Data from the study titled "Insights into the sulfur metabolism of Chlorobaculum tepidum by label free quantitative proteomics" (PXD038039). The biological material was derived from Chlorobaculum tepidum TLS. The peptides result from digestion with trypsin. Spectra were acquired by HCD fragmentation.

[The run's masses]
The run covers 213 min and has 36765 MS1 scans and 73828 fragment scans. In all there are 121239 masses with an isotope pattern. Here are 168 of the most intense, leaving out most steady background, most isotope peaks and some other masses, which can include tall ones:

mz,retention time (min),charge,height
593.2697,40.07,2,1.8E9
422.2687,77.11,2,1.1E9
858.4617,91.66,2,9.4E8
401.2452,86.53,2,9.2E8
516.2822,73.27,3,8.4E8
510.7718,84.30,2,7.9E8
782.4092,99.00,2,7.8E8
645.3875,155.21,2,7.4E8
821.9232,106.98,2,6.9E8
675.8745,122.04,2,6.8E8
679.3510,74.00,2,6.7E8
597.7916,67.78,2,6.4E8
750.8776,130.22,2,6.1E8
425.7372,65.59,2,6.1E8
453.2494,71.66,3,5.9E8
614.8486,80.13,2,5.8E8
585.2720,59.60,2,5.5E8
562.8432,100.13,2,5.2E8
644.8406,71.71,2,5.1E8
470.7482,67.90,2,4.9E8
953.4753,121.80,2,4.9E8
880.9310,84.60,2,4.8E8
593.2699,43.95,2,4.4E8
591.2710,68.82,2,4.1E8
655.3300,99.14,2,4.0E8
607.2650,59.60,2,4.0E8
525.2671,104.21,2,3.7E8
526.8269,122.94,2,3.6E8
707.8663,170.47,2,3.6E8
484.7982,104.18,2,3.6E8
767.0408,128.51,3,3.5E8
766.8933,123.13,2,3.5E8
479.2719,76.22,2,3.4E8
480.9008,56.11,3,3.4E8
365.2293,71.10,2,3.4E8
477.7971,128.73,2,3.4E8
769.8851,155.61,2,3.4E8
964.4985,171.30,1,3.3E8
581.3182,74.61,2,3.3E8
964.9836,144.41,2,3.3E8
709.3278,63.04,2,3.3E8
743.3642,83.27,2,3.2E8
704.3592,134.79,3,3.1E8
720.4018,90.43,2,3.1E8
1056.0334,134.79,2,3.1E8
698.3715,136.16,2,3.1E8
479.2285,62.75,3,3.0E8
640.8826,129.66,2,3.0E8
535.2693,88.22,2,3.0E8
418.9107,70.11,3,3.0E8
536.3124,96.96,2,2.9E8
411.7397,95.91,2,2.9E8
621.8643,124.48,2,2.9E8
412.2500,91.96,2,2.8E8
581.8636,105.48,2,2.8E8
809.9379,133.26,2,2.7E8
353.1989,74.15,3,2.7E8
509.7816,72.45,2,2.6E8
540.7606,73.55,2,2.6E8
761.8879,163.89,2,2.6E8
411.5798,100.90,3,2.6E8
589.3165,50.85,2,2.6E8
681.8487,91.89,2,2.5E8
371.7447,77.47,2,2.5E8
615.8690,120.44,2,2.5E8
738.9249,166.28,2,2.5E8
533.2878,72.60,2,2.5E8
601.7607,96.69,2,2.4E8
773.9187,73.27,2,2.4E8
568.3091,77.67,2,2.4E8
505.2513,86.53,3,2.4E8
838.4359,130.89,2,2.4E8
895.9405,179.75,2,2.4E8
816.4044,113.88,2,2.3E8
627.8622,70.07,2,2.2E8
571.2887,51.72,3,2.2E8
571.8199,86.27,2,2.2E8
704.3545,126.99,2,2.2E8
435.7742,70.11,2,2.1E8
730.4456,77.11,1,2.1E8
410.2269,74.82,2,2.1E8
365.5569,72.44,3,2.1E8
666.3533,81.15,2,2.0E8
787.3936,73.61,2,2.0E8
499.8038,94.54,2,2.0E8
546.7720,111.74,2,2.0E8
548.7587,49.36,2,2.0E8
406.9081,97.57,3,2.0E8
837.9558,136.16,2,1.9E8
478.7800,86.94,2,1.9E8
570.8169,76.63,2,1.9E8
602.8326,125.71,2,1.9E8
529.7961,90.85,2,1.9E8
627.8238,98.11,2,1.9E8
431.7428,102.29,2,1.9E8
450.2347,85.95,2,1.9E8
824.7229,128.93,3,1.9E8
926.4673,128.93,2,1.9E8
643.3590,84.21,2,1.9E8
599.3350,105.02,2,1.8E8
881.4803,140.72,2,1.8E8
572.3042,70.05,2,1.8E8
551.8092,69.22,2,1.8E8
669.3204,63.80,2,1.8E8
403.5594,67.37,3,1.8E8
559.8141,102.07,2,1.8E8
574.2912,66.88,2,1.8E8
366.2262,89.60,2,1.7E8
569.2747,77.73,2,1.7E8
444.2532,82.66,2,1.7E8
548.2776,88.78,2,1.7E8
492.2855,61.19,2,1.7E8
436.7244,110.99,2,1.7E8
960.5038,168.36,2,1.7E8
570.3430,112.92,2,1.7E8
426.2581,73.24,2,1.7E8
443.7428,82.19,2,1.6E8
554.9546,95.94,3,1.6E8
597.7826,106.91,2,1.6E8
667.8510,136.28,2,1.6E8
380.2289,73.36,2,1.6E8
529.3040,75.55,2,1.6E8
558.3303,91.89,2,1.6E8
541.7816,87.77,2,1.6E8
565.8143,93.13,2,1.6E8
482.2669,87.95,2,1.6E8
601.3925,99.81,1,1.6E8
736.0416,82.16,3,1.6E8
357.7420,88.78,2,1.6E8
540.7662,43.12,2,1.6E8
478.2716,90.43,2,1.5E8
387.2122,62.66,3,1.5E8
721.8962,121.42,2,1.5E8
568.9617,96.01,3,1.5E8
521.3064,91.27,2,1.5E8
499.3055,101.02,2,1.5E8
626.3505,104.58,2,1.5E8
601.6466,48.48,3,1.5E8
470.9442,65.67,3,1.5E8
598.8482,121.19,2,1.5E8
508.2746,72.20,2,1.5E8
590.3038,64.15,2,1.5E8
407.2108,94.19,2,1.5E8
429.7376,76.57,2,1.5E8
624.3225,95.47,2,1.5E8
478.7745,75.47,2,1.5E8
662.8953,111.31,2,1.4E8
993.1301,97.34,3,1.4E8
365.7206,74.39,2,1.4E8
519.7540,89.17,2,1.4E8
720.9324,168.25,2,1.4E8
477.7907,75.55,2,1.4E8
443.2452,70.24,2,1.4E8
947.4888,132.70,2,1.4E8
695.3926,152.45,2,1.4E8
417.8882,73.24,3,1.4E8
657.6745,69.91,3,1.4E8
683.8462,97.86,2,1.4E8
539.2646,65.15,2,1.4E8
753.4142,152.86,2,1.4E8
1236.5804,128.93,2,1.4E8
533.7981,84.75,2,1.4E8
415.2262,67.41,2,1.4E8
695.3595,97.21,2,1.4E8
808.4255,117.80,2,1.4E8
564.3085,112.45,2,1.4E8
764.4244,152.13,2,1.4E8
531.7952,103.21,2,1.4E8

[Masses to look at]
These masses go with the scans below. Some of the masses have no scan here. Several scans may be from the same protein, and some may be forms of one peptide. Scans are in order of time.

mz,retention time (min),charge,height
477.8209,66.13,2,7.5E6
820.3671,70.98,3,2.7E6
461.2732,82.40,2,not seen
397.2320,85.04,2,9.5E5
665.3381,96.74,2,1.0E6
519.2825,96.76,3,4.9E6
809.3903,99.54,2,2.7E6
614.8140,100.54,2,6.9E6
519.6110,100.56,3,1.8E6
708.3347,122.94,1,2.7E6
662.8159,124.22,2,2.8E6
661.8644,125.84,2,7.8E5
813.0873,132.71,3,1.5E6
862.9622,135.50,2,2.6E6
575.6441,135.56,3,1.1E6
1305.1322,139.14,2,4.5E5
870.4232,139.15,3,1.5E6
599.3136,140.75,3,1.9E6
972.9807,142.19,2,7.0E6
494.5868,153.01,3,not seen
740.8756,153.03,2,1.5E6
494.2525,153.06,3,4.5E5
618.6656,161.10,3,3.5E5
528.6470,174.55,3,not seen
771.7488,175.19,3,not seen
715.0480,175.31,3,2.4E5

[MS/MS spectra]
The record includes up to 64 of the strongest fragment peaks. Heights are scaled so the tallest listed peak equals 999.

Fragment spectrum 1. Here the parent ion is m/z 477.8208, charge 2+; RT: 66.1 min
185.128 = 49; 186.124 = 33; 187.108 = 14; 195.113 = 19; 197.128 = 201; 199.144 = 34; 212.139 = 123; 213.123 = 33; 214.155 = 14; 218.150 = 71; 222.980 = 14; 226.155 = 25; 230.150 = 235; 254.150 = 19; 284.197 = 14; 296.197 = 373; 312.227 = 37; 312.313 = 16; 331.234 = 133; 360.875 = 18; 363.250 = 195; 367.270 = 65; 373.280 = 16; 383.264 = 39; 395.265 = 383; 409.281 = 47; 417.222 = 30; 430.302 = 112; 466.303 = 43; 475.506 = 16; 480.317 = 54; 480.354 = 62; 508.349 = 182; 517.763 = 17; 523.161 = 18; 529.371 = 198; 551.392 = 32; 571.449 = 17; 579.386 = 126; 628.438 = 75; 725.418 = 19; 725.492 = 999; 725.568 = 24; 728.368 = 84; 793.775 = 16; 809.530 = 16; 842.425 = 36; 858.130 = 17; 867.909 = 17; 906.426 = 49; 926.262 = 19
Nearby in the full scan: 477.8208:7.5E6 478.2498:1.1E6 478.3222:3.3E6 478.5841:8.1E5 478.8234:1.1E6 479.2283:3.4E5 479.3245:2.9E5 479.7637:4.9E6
Peak annotations: 218.15 is y2 | 331.23 is y3 | 430.30 is y4 | 529.37 is y5 | 628.44 is y6 | 725.49 is y7 | 363.25 is y7++ | 230.15 is b2 | 212.14 is b2-H2O | 213.12 is b2-NH3 | 185.13 is internal LA | 197.13 is internal PV | 199.14 is internal VV | 226.16 is internal KP | 284.20 is internal VLA | 296.20 is internal PVV | 312.23 is internal VVL | 383.26 is internal VVLA | 395.27 is internal PVVV | 508.35 is internal PVVVL | 579.39 is internal PVVVLA
Match: TKPVVVLAK (prob. 99%)
Protein: Transketolase, N-terminal subunit (CT0963, Q8KDT1)

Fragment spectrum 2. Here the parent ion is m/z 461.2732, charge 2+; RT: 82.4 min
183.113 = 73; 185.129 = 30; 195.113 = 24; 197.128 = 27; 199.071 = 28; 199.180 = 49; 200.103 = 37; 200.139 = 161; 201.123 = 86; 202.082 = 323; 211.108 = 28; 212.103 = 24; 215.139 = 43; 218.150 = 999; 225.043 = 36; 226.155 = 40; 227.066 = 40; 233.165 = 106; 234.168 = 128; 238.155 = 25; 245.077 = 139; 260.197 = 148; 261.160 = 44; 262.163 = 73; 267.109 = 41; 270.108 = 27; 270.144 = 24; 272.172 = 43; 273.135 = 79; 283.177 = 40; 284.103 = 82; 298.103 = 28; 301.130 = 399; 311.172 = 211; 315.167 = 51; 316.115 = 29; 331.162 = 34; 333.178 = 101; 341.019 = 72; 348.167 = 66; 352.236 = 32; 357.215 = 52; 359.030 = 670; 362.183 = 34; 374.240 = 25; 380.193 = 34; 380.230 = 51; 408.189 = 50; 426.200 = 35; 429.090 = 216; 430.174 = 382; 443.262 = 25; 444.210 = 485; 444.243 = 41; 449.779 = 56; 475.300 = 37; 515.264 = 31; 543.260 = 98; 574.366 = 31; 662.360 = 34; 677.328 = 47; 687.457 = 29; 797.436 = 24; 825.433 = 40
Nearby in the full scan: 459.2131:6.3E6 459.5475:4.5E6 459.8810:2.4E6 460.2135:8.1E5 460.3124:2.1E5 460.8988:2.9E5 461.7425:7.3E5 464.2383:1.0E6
Peak annotations: none made
Match: unidentified

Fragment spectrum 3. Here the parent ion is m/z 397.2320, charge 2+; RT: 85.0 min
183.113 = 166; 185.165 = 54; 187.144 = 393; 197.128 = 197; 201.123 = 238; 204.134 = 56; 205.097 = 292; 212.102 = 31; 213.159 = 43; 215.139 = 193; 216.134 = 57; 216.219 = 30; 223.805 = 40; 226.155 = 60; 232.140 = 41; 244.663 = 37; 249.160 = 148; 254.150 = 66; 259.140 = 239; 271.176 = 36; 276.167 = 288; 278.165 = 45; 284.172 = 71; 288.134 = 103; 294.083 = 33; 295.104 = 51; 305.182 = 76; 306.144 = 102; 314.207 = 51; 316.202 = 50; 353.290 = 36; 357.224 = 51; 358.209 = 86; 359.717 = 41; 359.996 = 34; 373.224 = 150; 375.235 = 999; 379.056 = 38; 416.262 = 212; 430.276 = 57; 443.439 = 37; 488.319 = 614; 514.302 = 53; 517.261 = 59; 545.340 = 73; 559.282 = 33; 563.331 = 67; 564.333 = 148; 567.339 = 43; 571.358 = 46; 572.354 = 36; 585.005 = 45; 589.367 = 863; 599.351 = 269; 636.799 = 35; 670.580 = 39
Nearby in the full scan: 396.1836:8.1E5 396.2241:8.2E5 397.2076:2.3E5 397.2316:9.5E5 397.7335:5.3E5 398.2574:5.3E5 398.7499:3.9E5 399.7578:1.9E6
Peak annotations: 276.17 is y2 | 375.24 is y3 | 488.32 is y4 | 244.66 is y4++ | 589.37 is y5 | 205.10 is b2 | 306.14 is b3 | 259.14 is y2-NH3 | 357.22 is y3-H2O | 358.21 is y3-NH3 | 571.36 is y5-H2O | 359.72 is y6-H2O++ | 288.13 is b3-H2O | 183.11 is internal VT-H2O | 185.17 is internal LV-CO | 187.14 is internal TL-CO | 197.13 is internal TL-H2O | 201.12 is internal VT | 213.16 is internal LV | 215.14 is internal TL | 314.21 is internal TLV
Match: GFTLVTR (prob. 99%)
Protein: Glycosyltransferase (CT0344, Q8KFI2)

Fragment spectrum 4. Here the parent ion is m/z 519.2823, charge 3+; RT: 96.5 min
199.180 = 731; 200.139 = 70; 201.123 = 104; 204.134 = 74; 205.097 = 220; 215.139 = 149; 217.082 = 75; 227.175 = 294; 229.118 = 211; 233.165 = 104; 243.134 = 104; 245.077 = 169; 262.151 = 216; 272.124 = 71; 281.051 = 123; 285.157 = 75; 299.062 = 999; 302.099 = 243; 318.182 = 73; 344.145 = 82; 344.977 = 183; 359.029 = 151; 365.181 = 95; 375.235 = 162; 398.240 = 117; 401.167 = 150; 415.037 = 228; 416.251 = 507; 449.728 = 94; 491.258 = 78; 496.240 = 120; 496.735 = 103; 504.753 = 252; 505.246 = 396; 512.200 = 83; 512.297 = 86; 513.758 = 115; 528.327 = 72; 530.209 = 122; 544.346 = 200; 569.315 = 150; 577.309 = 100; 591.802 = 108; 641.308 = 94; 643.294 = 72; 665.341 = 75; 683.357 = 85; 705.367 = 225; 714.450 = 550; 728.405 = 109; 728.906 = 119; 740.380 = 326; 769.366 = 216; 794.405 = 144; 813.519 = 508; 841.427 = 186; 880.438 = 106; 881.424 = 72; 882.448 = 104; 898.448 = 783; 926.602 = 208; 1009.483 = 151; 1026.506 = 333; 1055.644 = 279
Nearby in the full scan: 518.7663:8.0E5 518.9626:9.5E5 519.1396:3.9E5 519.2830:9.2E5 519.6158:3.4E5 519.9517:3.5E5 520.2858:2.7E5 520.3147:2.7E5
Peak annotations: 262.15 is y2 | 375.24 is y3 | 512.30 is y4 | 569.32 is y5 | 683.36 is y6 | 740.38 is y7 | 841.43 is y8 | 898.45 is y9 | 449.73 is y9++ | 1026.51 is y10 | 513.76 is y10++ | 591.80 is y12++ | 665.34 is y13++ | 227.18 is b2 | 880.44 is y9-H2O | 881.42 is y9-NH3 | 1009.48 is y10-NH3 | 504.75 is y10-H2O++ | 505.25 is y10-NH3++ | 199.18 is a2 | 285.16 is internal GVQ | 318.18 is internal LFG
Match: ILFGVQGTGNGHISR (prob. 99%)
Protein: Glycosyltransferase (CT0344, Q8KFI2)

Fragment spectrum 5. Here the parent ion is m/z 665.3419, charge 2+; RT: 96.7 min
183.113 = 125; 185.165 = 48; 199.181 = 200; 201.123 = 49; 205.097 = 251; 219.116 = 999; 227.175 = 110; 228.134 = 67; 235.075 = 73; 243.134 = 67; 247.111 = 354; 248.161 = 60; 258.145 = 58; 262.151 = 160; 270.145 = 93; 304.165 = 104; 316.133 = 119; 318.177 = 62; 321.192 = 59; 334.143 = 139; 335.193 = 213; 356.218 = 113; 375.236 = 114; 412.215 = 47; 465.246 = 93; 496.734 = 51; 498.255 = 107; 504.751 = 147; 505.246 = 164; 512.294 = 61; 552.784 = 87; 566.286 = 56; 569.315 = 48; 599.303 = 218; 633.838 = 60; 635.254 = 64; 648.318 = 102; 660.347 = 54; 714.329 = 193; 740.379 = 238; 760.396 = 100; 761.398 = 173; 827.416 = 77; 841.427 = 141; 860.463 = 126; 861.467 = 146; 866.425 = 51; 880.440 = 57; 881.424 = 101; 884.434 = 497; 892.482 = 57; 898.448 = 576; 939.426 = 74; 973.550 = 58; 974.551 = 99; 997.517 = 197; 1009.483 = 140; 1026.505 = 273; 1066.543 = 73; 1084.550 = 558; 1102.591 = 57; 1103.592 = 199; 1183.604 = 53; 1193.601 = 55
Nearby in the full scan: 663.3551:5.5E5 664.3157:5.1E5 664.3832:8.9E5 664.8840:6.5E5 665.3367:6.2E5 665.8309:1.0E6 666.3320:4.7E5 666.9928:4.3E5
Compared with scan 4, this peptide measures about 226.16 Da lighter. The two peak together, so the shorter may have broken off the longer in the ion source. Shared peaks include that scan's y2, y3, y4, y5, y7, y8, y9 and y10.
Peak annotations: 262.15 is y2 | 375.24 is y3 | 512.29 is y4 | 569.32 is y5 | 740.38 is y7 | 841.43 is y8 | 898.45 is y9 | 1026.51 is y10 | 205.10 is b2 | 304.17 is b3 | 412.22 is y8-H2O++ | 880.44 is y9-H2O | 881.42 is y9-NH3 | 1009.48 is y10-NH3 | 504.75 is y10-H2O++ | 505.25 is y10-NH3++
Match: FGVQGTGNGHISR (prob. 90%)
Protein: Glycosyltransferase (CT0344, Q8KFI2)

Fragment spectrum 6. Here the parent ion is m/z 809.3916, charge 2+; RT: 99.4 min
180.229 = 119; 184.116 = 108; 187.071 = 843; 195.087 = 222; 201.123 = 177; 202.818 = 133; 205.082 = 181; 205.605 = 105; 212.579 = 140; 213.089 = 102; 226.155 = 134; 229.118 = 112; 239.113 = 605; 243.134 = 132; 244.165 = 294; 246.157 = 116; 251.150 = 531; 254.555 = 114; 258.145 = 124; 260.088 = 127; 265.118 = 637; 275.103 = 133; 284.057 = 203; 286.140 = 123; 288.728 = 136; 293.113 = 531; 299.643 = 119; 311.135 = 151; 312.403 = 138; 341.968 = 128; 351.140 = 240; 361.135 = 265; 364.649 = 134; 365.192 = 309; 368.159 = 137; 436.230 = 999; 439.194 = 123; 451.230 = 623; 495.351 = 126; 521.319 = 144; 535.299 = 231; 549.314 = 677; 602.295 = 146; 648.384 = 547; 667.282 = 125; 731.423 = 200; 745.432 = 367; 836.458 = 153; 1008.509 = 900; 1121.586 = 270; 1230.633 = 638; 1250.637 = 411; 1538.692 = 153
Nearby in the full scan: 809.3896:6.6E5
Peak annotations: 205.08 is y2 | 251.15 is b2 | 365.19 is b3 | 436.23 is b4 | 549.31 is b5 | 648.38 is b6 | 836.46 is b8 | 1008.51 is b10 | 1121.59 is b11 | 1250.64 is b12 | 187.07 is y2-H2O | 731.42 is b7-H2O | 521.32 is a5 | 201.12 is internal VT | 229.12 is internal DL | 243.13 is internal LE | 260.09 is internal SGD | 265.12 is internal EY-CO | 275.10 is internal EY-H2O | 286.14 is internal GDL | 293.11 is internal EY | 361.14 is internal TSGD
Match: IHNAIVTSGDLEYEG (prob. 99%)
Protein: Aspartate 1-decarboxylase (panD, Q8KFS0)

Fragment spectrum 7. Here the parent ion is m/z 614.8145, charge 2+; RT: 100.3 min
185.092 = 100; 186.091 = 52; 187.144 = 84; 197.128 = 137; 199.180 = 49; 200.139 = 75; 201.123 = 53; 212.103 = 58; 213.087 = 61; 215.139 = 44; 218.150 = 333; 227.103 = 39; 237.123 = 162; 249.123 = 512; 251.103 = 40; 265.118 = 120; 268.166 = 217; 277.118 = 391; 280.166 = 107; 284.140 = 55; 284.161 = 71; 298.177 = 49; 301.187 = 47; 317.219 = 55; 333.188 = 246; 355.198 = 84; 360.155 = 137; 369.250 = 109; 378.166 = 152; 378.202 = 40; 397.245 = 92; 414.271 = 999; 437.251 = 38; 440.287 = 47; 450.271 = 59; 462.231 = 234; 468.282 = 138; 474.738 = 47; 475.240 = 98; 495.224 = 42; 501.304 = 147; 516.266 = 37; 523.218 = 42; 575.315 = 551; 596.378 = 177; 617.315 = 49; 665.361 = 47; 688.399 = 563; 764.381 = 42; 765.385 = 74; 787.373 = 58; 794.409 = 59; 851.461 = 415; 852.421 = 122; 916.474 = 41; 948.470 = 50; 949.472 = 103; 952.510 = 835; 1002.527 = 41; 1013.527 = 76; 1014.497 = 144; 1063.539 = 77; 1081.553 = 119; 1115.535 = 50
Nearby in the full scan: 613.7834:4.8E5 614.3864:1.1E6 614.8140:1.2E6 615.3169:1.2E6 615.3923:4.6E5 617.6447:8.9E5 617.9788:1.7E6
Peak annotations: 333.19 is y3 | 462.23 is y4 | 575.32 is y5 | 688.40 is y6 | 851.46 is y7 | 952.51 is y8 | 1081.55 is y9 | 277.12 is b2 | 378.17 is b3 | 1063.54 is y9-H2O | 360.16 is b3-H2O | 523.22 is b4-H2O | 249.12 is a2 | 237.12 is internal TY-CO | 265.12 is internal TY | 378.20 is internal TYI
Match: FETYIIEGTR (prob. 99%)
Protein: Aspartate 1-decarboxylase (panD, Q8KFS0)
Probable second peptide in the scan: LTGYEIDVYR, 2+, precursor 614.81. Ions: 215.14 is b2 | 437.25 is y3 | 665.36 is y5 | 794.41 is y6 | 1115.54 is y9

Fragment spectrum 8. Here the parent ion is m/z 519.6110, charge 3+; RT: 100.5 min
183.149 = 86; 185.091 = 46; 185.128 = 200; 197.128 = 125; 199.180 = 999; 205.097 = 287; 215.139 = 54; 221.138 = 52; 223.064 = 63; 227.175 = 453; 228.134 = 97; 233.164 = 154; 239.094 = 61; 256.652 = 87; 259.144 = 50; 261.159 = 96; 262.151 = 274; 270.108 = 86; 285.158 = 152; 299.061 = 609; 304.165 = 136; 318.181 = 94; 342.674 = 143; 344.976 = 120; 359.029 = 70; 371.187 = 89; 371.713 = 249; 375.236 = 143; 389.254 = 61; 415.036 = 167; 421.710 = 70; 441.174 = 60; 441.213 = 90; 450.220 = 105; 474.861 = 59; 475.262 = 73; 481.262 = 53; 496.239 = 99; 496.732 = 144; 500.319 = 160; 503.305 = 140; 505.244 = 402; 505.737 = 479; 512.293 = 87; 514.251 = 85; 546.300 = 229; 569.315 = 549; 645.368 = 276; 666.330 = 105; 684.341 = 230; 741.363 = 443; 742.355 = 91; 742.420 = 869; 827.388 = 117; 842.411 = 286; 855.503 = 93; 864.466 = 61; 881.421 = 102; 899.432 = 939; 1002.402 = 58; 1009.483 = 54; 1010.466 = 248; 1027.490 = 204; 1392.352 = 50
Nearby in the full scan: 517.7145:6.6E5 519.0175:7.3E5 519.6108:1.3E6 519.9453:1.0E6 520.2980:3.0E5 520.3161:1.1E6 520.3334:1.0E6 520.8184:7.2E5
Compared with scan 4, the neutral mass is about 0.99 Da heavier. Shared peaks include that scan's b2, y2, y3, y4 and y5. Shifted by that mass, divided by the ion's charge: that scan's y6 to 684.34, y7 to 741.36, y8 to 842.41, y9 to 899.43, y9++ to 450.22.
Peak annotations: 262.15 is y2 | 375.24 is y3 | 512.29 is y4 | 256.65 is y4++ | 569.32 is y5 | 285.16 is y5++ | 684.34 is y6 | 342.67 is y6++ | 741.36 is y7 | 371.19 is y7++ | 842.41 is y8 | 421.71 is y8++ | 899.43 is y9 | 450.22 is y9++ | 1027.49 is y10 | 514.25 is y10++ | 227.18 is b2 | 666.33 is y6-H2O | 881.42 is y9-H2O | 441.21 is y9-H2O++ | 1009.48 is y10-H2O | 1010.47 is y10-NH3 | 505.24 is y10-H2O++ | 505.74 is y10-NH3++ | 199.18 is a2 | 205.10 is internal FG | 228.13 is internal VQ | 233.16 is internal LF-CO | 261.16 is internal LF | 304.17 is internal FGV | 318.18 is internal LFG
Match: ILFGVQGTGN[Deamidated]GHISR (prob. 99%)
Protein: Glycosyltransferase (CT0344, Q8KFI2)

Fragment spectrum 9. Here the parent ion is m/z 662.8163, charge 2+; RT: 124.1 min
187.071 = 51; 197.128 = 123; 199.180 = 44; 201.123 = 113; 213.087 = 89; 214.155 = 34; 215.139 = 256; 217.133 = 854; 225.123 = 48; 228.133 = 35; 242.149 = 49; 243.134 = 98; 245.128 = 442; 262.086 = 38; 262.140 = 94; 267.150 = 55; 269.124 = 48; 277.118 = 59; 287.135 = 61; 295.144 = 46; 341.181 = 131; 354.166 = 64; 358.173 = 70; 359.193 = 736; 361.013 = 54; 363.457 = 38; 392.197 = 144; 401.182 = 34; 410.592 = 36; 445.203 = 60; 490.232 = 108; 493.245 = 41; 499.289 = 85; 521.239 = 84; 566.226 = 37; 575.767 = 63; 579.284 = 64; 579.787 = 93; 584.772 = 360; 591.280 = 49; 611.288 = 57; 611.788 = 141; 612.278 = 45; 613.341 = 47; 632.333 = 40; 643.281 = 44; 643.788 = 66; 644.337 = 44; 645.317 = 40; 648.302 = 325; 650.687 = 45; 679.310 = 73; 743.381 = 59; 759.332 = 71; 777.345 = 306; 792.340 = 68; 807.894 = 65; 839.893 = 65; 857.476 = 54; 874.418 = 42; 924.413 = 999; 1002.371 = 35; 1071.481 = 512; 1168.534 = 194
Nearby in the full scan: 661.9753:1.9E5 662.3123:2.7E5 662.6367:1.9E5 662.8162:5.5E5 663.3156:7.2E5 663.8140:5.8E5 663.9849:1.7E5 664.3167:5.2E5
Peak annotations: 262.14 is y2 | 359.19 is y3 | 490.23 is y4 | 591.28 is y5 | 648.30 is y6 | 777.35 is y7 | 924.41 is y8 | 1071.48 is y9 | 1168.53 is y10 | 584.77 is y10++ | 341.18 is y3-H2O | 759.33 is y7-H2O | 575.77 is y10-H2O++ | 187.07 is internal EG | 197.13 is internal VP | 213.09 is internal PD | 217.13 is internal PF-CO | 245.13 is internal PF | 267.15 is internal FF-CO | 277.12 is internal FE | 295.14 is internal FF | 392.20 is internal PFF | 521.24 is internal PFFE | 679.31 is internal PFFEGT
Match: GVPFFEGTMPDK (prob. 99%)
Protein: Transketolase, N-terminal subunit (CT0963, Q8KDT1)

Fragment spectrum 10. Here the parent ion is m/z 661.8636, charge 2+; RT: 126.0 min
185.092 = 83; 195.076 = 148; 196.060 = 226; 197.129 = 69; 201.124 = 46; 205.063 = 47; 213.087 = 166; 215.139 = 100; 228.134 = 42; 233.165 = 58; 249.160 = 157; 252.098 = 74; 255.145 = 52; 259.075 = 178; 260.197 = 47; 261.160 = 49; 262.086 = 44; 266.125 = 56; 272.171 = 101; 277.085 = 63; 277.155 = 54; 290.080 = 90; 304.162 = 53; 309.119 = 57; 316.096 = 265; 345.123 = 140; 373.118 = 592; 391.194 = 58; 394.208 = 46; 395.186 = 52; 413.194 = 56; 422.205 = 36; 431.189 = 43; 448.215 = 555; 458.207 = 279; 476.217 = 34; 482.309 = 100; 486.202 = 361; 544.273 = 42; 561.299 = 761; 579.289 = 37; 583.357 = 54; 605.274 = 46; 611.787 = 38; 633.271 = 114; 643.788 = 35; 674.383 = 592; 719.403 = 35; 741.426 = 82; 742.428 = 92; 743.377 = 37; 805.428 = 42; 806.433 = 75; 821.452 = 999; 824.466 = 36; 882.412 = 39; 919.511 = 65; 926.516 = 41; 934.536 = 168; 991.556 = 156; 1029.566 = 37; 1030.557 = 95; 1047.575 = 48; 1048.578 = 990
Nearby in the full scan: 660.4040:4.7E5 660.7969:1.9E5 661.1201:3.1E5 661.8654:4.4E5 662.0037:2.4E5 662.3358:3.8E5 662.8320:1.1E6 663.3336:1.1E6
Peak annotations: 260.20 is y2 | 805.43 is y7 | 277.16 is b2 | 394.21 is y7-H2O++ | 1029.57 is y9-NH3 | 249.16 is a2
Match: YLQLSTIDELK (prob. 90%)
Protein: Transketolase, N-terminal subunit (CT0963, Q8KDT1)
Probable second peptide in the scan: EM[Oxidation]GGLFILGSER, 2+, precursor 662.83. Ions: 277.09 is b2 | 304.16 is y2 | 391.19 is y3 | 448.22 is y4 | 561.30 is y5 | 674.38 is y6 | 821.45 is y7 | 934.54 is y8 | 991.56 is y9 | 1048.58 is y10

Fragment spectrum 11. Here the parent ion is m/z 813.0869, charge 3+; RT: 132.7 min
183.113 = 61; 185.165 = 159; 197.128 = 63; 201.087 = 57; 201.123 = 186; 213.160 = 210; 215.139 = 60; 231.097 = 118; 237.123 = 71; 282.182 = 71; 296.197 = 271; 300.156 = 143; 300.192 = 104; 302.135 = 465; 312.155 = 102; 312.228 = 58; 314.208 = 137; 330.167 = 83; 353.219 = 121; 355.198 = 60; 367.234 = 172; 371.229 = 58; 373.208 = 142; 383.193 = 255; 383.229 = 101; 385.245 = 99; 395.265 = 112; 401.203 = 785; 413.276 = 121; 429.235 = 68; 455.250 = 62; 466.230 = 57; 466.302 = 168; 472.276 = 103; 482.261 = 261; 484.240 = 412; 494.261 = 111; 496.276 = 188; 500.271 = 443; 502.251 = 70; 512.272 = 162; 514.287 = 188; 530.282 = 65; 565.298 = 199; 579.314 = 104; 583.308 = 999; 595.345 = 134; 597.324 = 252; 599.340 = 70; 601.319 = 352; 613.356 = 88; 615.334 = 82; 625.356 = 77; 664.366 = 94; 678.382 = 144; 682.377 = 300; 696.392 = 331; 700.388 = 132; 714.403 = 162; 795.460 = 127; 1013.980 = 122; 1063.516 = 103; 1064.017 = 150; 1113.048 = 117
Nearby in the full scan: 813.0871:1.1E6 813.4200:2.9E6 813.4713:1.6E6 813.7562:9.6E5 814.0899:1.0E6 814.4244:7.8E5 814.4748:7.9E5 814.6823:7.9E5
Peak annotations: 1013.98 is y17++ | 1063.52 is y18++ | 1113.05 is y19++ | 213.16 is b2 | 312.23 is b3 | 185.17 is a2 | 1064.02 is y18++ isotope
Match: VLVVNNNNGERFETYIIEGTR (prob. 60%) / none of these (prob. 40%)
Protein: Aspartate 1-decarboxylase (panD, Q8KFS0), if the peptide is right

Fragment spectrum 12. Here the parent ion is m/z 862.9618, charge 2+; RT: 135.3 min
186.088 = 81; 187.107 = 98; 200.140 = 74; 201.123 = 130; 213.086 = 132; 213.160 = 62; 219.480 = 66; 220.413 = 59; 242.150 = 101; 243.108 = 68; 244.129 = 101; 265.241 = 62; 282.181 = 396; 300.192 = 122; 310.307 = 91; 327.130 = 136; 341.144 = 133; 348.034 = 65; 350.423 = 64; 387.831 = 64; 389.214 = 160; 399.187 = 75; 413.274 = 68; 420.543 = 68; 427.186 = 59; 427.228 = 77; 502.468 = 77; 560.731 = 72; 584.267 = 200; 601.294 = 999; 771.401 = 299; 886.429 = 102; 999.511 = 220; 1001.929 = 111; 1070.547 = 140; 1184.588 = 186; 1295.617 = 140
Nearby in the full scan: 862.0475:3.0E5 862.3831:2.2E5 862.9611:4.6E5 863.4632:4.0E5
Peak annotations: 389.21 is y3 | 601.29 is y5 | 771.40 is y7 | 886.43 is y8 | 999.51 is y9 | 1070.55 is y10 | 1184.59 is y11 | 201.12 is b2 | 300.19 is b3 | 413.27 is b4 | 584.27 is y5-NH3 | 1295.62 is y12-NH3 | 282.18 is b3-H2O | 186.09 is internal NA | 187.11 is internal SV | 213.09 is internal PD | 213.16 is internal VL | 242.15 is internal LQ | 243.11 is internal QN | 327.13 is internal PDN | 427.23 is internal LQNA
Match: LSVLQNALDGLPDNQK (prob. 99%)
Protein: RNA polymerase sigma factor (CT0278, Q8KFP4)

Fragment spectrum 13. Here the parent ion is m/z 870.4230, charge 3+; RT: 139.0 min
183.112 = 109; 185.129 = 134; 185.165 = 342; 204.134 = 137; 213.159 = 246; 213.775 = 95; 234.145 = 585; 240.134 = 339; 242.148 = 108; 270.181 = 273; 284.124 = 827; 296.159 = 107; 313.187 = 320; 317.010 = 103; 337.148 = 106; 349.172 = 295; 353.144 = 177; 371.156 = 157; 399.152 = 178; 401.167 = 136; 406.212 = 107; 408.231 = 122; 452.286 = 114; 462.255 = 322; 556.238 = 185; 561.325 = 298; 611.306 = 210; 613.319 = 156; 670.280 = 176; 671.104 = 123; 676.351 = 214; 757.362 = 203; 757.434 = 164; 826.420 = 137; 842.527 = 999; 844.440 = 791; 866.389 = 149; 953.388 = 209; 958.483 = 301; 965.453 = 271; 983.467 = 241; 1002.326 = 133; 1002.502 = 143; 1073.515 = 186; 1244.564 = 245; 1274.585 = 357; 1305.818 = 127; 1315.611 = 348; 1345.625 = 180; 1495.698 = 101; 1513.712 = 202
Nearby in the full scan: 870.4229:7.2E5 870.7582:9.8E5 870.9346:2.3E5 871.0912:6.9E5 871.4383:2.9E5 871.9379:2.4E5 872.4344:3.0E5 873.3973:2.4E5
Peak annotations: 234.15 is y2 | 349.17 is y3 | 462.26 is y4 | 561.33 is y5 | 676.35 is y6 | 844.44 is y8 | 958.48 is y9 | 1073.52 is y10 | 1274.59 is y12 | 1345.63 is y13 | 1513.71 is y15 | 757.36 is y15++ | 213.16 is b2 | 270.18 is b3 | 613.32 is b6 | 983.47 is b10 | 1495.70 is y15-H2O | 965.45 is b10-H2O | 185.17 is a2 | 240.13 is internal PAA | 284.12 is internal DPA | 371.16 is internal PADS | 399.15 is internal DDPA | 401.17 is internal GIDD | 556.24 is internal PAASND | 611.31 is internal PADVLD
Match: VIGIDDPADSIPAASNDNPADVLDSK (prob. 99%)
Protein: RNA polymerase sigma factor (CT0278, Q8KFP4)

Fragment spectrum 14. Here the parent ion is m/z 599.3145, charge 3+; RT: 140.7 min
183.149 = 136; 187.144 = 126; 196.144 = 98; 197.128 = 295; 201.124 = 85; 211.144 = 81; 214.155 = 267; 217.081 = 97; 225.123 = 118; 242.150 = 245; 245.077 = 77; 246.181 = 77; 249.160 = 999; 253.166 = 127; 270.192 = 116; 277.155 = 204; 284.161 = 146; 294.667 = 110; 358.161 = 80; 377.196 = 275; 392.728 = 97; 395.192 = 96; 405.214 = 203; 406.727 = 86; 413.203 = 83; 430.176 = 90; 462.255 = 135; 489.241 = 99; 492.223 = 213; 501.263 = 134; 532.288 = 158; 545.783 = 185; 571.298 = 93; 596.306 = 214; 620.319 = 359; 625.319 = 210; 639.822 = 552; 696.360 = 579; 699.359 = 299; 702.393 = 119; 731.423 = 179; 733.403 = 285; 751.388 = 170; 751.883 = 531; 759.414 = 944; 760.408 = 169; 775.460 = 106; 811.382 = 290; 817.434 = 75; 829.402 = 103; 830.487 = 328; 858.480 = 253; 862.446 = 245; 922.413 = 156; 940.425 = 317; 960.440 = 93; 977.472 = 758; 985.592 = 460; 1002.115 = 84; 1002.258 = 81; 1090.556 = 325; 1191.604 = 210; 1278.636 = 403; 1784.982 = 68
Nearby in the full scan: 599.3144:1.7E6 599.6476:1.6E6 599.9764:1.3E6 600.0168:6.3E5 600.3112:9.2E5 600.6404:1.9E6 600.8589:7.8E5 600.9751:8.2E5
Against scan 10, this peptide measures about 473.21 Da heavier. Recurring here: that scan's b2. Shifted by that mass: that scan's y2 to 733.40 (y6 here), y7 to 1278.64 (y11 here).
Peak annotations: 377.20 is y3 | 492.22 is y4 | 620.32 is y5 | 733.40 is y6 | 862.45 is y7 | 977.47 is y8 | 489.24 is y8++ | 1090.56 is y9 | 545.78 is y9++ | 1191.60 is y10 | 596.31 is y10++ | 1278.64 is y11 | 639.82 is y11++ | 696.36 is y12++ | 277.16 is b2 | 405.21 is b3 | 960.44 is y8-NH3 | 751.39 is y13-H2O++ | 751.88 is y13-NH3++ | 249.16 is a2 | 201.12 is internal LS | 214.16 is internal LQ-CO | 217.08 is internal DE-CO | 242.15 is internal LQ | 245.08 is internal DE | 358.16 is internal IDE
Match: YLQLSTIDELKDMAR (prob. 99%)
Protein: Transketolase, N-terminal subunit (CT0963, Q8KDT1)
Probable second peptide in the scan: LRPGM[Oxidation]QIPLSELVTVK, 3+, precursor 599.68. Ions: 246.18 is y2 | 270.19 is b2 | 571.30 is b5 | 699.36 is b6 | 775.46 is y7 | 985.59 is y9

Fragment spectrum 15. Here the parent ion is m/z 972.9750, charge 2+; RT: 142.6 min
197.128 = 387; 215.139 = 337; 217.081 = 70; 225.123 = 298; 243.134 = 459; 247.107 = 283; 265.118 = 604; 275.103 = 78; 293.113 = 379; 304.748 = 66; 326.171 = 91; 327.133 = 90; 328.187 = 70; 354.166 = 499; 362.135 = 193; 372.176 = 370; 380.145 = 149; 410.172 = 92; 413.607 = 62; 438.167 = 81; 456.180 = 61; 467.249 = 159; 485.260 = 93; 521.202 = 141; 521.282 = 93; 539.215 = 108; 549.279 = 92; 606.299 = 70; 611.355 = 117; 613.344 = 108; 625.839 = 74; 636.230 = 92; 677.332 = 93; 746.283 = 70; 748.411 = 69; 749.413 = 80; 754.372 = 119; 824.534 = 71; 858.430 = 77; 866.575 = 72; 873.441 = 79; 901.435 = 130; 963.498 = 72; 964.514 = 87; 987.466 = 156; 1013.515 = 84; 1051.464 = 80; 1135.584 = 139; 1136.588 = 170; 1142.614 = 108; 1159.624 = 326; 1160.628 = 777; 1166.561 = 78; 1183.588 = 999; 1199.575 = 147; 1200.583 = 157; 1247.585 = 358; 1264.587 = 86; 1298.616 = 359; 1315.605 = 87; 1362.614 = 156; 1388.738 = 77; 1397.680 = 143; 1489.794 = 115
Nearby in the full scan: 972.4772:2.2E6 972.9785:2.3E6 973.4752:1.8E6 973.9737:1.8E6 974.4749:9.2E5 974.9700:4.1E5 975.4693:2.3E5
Peak annotations: none made
Match: no peptide assigned
Part of the spectrum fits: EIELVDPVENMGAQM[Oxidation]VR, 2+, precursor 973.47. Ions: 243.13 is b2 | 372.18 is b3 | 485.26 is b4 | 549.28 is y4 | 1051.46 is y9 | 1247.59 is y11 | 1362.61 is y12

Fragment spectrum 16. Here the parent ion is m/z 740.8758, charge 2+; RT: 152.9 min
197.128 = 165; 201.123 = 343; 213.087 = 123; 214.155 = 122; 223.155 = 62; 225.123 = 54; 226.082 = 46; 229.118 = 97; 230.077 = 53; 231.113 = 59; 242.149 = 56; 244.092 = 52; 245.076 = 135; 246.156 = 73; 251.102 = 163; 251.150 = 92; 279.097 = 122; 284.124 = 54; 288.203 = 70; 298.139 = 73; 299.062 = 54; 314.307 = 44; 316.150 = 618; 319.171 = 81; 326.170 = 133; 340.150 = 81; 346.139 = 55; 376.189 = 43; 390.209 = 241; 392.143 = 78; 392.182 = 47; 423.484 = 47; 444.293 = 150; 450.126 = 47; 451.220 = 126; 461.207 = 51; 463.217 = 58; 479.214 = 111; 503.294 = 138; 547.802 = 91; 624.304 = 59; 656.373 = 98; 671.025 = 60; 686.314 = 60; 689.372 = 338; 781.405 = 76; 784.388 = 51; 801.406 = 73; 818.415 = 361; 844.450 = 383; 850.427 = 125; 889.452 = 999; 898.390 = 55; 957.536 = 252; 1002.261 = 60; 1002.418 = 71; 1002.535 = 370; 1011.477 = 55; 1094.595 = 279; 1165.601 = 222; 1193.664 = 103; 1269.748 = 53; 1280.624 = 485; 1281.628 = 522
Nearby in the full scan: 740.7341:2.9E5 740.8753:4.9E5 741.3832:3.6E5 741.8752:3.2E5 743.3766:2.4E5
Peak annotations: 319.17 is y3 | 390.21 is y4 | 503.29 is y5 | 689.37 is y6 | 818.42 is y7 | 889.45 is y8 | 1002.54 is y9 | 1165.60 is y10 | 1280.62 is y11 | 201.12 is b2 | 316.15 is b3 | 479.21 is b4 | 298.14 is b3-H2O | 461.21 is b4-H2O | 451.22 is a4 | 251.10 is internal DY-CO | 279.10 is internal DY | 392.18 is internal DYI | 463.22 is internal DYIA | 1281.63 is y11 isotope
Match: TVDYIAEWIASGR (prob. 99%)
Protein: Glycosyltransferase (CT0344, Q8KFI2)
Probable second peptide in the scan: QLDEFAPDIVHISTPDIVGR, 3+, precursor 741.38. Ions: 242.15 is b2 | 444.29 is y4 | 656.37 is y6 | 844.45 is y8 | 957.54 is y9 | 1094.60 is y10 | 1193.66 is y11

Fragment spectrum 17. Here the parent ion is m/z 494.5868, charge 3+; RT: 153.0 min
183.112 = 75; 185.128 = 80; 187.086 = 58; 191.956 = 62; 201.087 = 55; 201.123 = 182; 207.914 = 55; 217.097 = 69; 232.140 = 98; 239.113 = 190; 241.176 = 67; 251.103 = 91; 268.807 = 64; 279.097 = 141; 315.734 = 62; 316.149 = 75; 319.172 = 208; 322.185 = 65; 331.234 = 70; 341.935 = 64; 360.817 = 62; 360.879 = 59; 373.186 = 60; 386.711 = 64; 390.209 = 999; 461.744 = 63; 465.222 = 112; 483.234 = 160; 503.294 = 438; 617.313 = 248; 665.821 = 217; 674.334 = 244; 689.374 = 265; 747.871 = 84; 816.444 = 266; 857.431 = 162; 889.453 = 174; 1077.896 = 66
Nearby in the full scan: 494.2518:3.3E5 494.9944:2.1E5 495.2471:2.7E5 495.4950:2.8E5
Peak annotations: 232.14 is y2 | 319.17 is y3 | 390.21 is y4 | 503.29 is y5 | 689.37 is y6 | 889.45 is y8 | 201.12 is b2 | 316.15 is b3 | 373.19 is y4-NH3 | 183.11 is b2-H2O | 185.13 is internal IA | 201.09 is internal AE | 251.10 is internal DY-CO | 279.10 is internal DY
Match: TVDYIAEWIASGR via the M+1 peak (prob. 99%)
Protein: Glycosyltransferase (CT0344, Q8KFI2)

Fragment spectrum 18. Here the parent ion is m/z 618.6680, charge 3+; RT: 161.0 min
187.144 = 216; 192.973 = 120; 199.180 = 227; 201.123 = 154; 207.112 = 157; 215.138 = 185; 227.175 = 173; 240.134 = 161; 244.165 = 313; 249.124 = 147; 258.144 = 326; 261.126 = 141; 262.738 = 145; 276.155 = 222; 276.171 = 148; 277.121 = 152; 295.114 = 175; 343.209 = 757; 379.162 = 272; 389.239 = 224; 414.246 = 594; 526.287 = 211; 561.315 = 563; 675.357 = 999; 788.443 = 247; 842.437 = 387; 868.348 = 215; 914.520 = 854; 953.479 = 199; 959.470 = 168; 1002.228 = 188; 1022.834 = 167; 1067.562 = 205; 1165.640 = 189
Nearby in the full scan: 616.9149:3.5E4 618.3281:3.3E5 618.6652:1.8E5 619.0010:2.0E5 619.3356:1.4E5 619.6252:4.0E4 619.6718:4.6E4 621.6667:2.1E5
Peak annotations: 343.21 is y3 | 414.25 is y4 | 561.32 is y5 | 675.36 is y6 | 788.44 is y7 | 1165.64 is y10 | 953.48 is b8 | 240.13 is internal APA
Match: GNLFEKYTLLNFAPAR (prob. 90%)
Protein: Glycosyltransferase (CT0344, Q8KFI2)

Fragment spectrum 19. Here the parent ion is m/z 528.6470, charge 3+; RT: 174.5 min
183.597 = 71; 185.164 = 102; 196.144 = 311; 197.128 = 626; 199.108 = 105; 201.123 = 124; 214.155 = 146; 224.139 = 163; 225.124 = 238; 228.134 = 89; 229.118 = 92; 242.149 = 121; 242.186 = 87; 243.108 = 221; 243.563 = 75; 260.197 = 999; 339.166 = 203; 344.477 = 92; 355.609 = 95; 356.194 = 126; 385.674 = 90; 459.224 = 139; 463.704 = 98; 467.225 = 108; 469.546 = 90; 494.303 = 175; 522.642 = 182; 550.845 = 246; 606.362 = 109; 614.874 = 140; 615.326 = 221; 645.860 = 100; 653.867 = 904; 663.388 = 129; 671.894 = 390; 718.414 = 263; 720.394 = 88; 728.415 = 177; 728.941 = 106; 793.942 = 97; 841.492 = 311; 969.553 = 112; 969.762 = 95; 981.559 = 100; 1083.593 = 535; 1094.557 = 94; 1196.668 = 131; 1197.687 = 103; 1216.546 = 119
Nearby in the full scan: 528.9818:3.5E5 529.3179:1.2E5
Peak annotations: none made
Match: not identified

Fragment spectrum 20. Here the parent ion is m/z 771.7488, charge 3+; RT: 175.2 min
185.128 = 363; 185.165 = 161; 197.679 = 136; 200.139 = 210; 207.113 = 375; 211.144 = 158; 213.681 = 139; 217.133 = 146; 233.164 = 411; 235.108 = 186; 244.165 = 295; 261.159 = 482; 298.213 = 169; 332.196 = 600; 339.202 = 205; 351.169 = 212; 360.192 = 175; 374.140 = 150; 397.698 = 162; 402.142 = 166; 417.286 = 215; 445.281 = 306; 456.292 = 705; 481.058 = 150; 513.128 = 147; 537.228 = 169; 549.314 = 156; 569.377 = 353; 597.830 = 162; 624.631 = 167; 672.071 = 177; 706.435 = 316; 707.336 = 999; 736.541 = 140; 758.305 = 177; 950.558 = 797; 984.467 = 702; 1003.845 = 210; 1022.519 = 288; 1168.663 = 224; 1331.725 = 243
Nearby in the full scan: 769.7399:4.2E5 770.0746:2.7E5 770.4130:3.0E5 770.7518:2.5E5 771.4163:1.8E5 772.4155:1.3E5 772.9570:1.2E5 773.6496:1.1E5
Peak annotations: 456.29 is y4 | 569.38 is y5 | 706.44 is y6 | 950.56 is y8 | 549.31 is y9++ | 1168.66 is y10 | 1331.73 is y11 | 339.20 is b4-H2O
Match: GIVSVGFGHQYAFPFHIPIAR (prob. 90%)
Protein: Glycosyltransferase (CT0344, Q8KFI2)

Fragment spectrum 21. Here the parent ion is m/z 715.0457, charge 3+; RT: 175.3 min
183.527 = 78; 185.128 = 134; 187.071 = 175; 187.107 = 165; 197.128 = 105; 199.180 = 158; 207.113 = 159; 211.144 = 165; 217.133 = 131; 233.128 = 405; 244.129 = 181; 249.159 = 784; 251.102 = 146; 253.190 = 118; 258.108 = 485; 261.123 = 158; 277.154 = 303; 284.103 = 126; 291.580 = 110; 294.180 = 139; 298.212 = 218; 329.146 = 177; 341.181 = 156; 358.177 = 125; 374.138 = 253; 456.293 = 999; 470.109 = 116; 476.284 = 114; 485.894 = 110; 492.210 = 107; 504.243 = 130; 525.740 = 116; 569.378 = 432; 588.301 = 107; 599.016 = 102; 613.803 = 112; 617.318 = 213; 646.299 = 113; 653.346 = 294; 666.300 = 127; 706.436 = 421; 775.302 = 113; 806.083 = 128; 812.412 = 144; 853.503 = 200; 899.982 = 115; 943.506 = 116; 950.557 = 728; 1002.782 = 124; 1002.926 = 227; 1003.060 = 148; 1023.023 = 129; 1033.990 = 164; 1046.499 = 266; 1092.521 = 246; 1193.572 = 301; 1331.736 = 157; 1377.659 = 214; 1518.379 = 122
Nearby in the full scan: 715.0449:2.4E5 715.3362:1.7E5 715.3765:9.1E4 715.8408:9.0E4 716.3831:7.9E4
Compared with scan 20, this peptide measures about 170.11 Da lighter. Recurring here: scan 20's y4, y5, y6, y8 and y11.
Peak annotations: 456.29 is y4 | 569.38 is y5 | 706.44 is y6 | 853.50 is y7 | 950.56 is y8 | 1331.74 is y11 | 187.11 is b2 | 812.41 is b8 | 1046.50 is b10 | 1193.57 is b11 | 244.13 is internal SVG
Match: VSVGFGHQYAFPFHIPIAR (prob. 90%)
Protein: Glycosyltransferase (CT0344, Q8KFI2)

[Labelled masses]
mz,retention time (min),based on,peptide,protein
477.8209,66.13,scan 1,TKPVVVLAK,"Transketolase, N-terminal subunit (Q8KDT1)"
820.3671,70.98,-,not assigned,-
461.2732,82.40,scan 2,not assigned,-
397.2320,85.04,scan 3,GFTLVTR,Glycosyltransferase (Q8KFI2)
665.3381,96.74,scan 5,FGVQGTGNGHISR,Glycosyltransferase (Q8KFI2)
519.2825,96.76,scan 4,ILFGVQGTGNGHISR,Glycosyltransferase (Q8KFI2)
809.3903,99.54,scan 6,IHNAIVTSGDLEYEG,panD
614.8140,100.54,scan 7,FETYIIEGTR,panD
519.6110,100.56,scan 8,ILFGVQGTGN[Deamidated]GHISR,Glycosyltransferase (Q8KFI2)
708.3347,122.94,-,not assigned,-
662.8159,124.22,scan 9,GVPFFEGTMPDK,"Transketolase, N-terminal subunit (Q8KDT1)"
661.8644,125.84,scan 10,YLQLSTIDELK,"Transketolase, N-terminal subunit (Q8KDT1)"
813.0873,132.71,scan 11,VLVVNNNNGERFETYIIEGTR (uncertain),"panD, if the peptide is right"
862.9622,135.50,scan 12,LSVLQNALDGLPDNQK,RNA polymerase sigma factor (Q8KFP4)
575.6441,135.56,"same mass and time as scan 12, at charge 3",LSVLQNALDGLPDNQK,RNA polymerase sigma factor (Q8KFP4)
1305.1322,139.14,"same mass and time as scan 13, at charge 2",VIGIDDPADSIPAASNDNPADVLDSK,RNA polymerase sigma factor (Q8KFP4)
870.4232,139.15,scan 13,VIGIDDPADSIPAASNDNPADVLDSK,RNA polymerase sigma factor (Q8KFP4)
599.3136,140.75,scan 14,YLQLSTIDELKDMAR,"Transketolase, N-terminal subunit (Q8KDT1)"
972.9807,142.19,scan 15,not assigned,-
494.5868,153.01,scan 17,TVDYIAEWIASGR via the M+1 peak,Glycosyltransferase (Q8KFI2)
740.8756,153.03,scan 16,TVDYIAEWIASGR,Glycosyltransferase (Q8KFI2)
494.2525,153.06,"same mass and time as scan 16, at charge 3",TVDYIAEWIASGR,Glycosyltransferase (Q8KFI2)
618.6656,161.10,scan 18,GNLFEKYTLLNFAPAR,Glycosyltransferase (Q8KFI2)
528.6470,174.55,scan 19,not assigned,-
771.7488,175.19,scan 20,GIVSVGFGHQYAFPFHIPIAR,Glycosyltransferase (Q8KFI2)
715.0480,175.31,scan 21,VSVGFGHQYAFPFHIPIAR,Glycosyltransferase (Q8KFI2)

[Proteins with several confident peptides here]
- Scans 1, 9, 10 and 14: 4 peptides of Transketolase, N-terminal subunit (CT0963, Q8KDT1). These scans cover residues 16-30, 250-258 and 264-275 of its 303 residues.
- Scans 3, 4, 5, 8, 16, 17, 18, 20 and 21: 7 peptides of Glycosyltransferase (CT0344, Q8KFI2). These scans cover residues 82-96, 137-143, 192-228 and 394-406 of its 428 residues.
- Scans 6 and 7: 2 peptides of Aspartate 1-decarboxylase (panD, Q8KFS0). These scans cover residues 10-24 and 55-64 of its 128 residues. Scan 11 may belong here too.
- Scans 12 and 13: 2 peptides of RNA polymerase sigma factor (CT0278, Q8KFP4). These scans cover residues 85-110 and 113-128 of its 178 residues.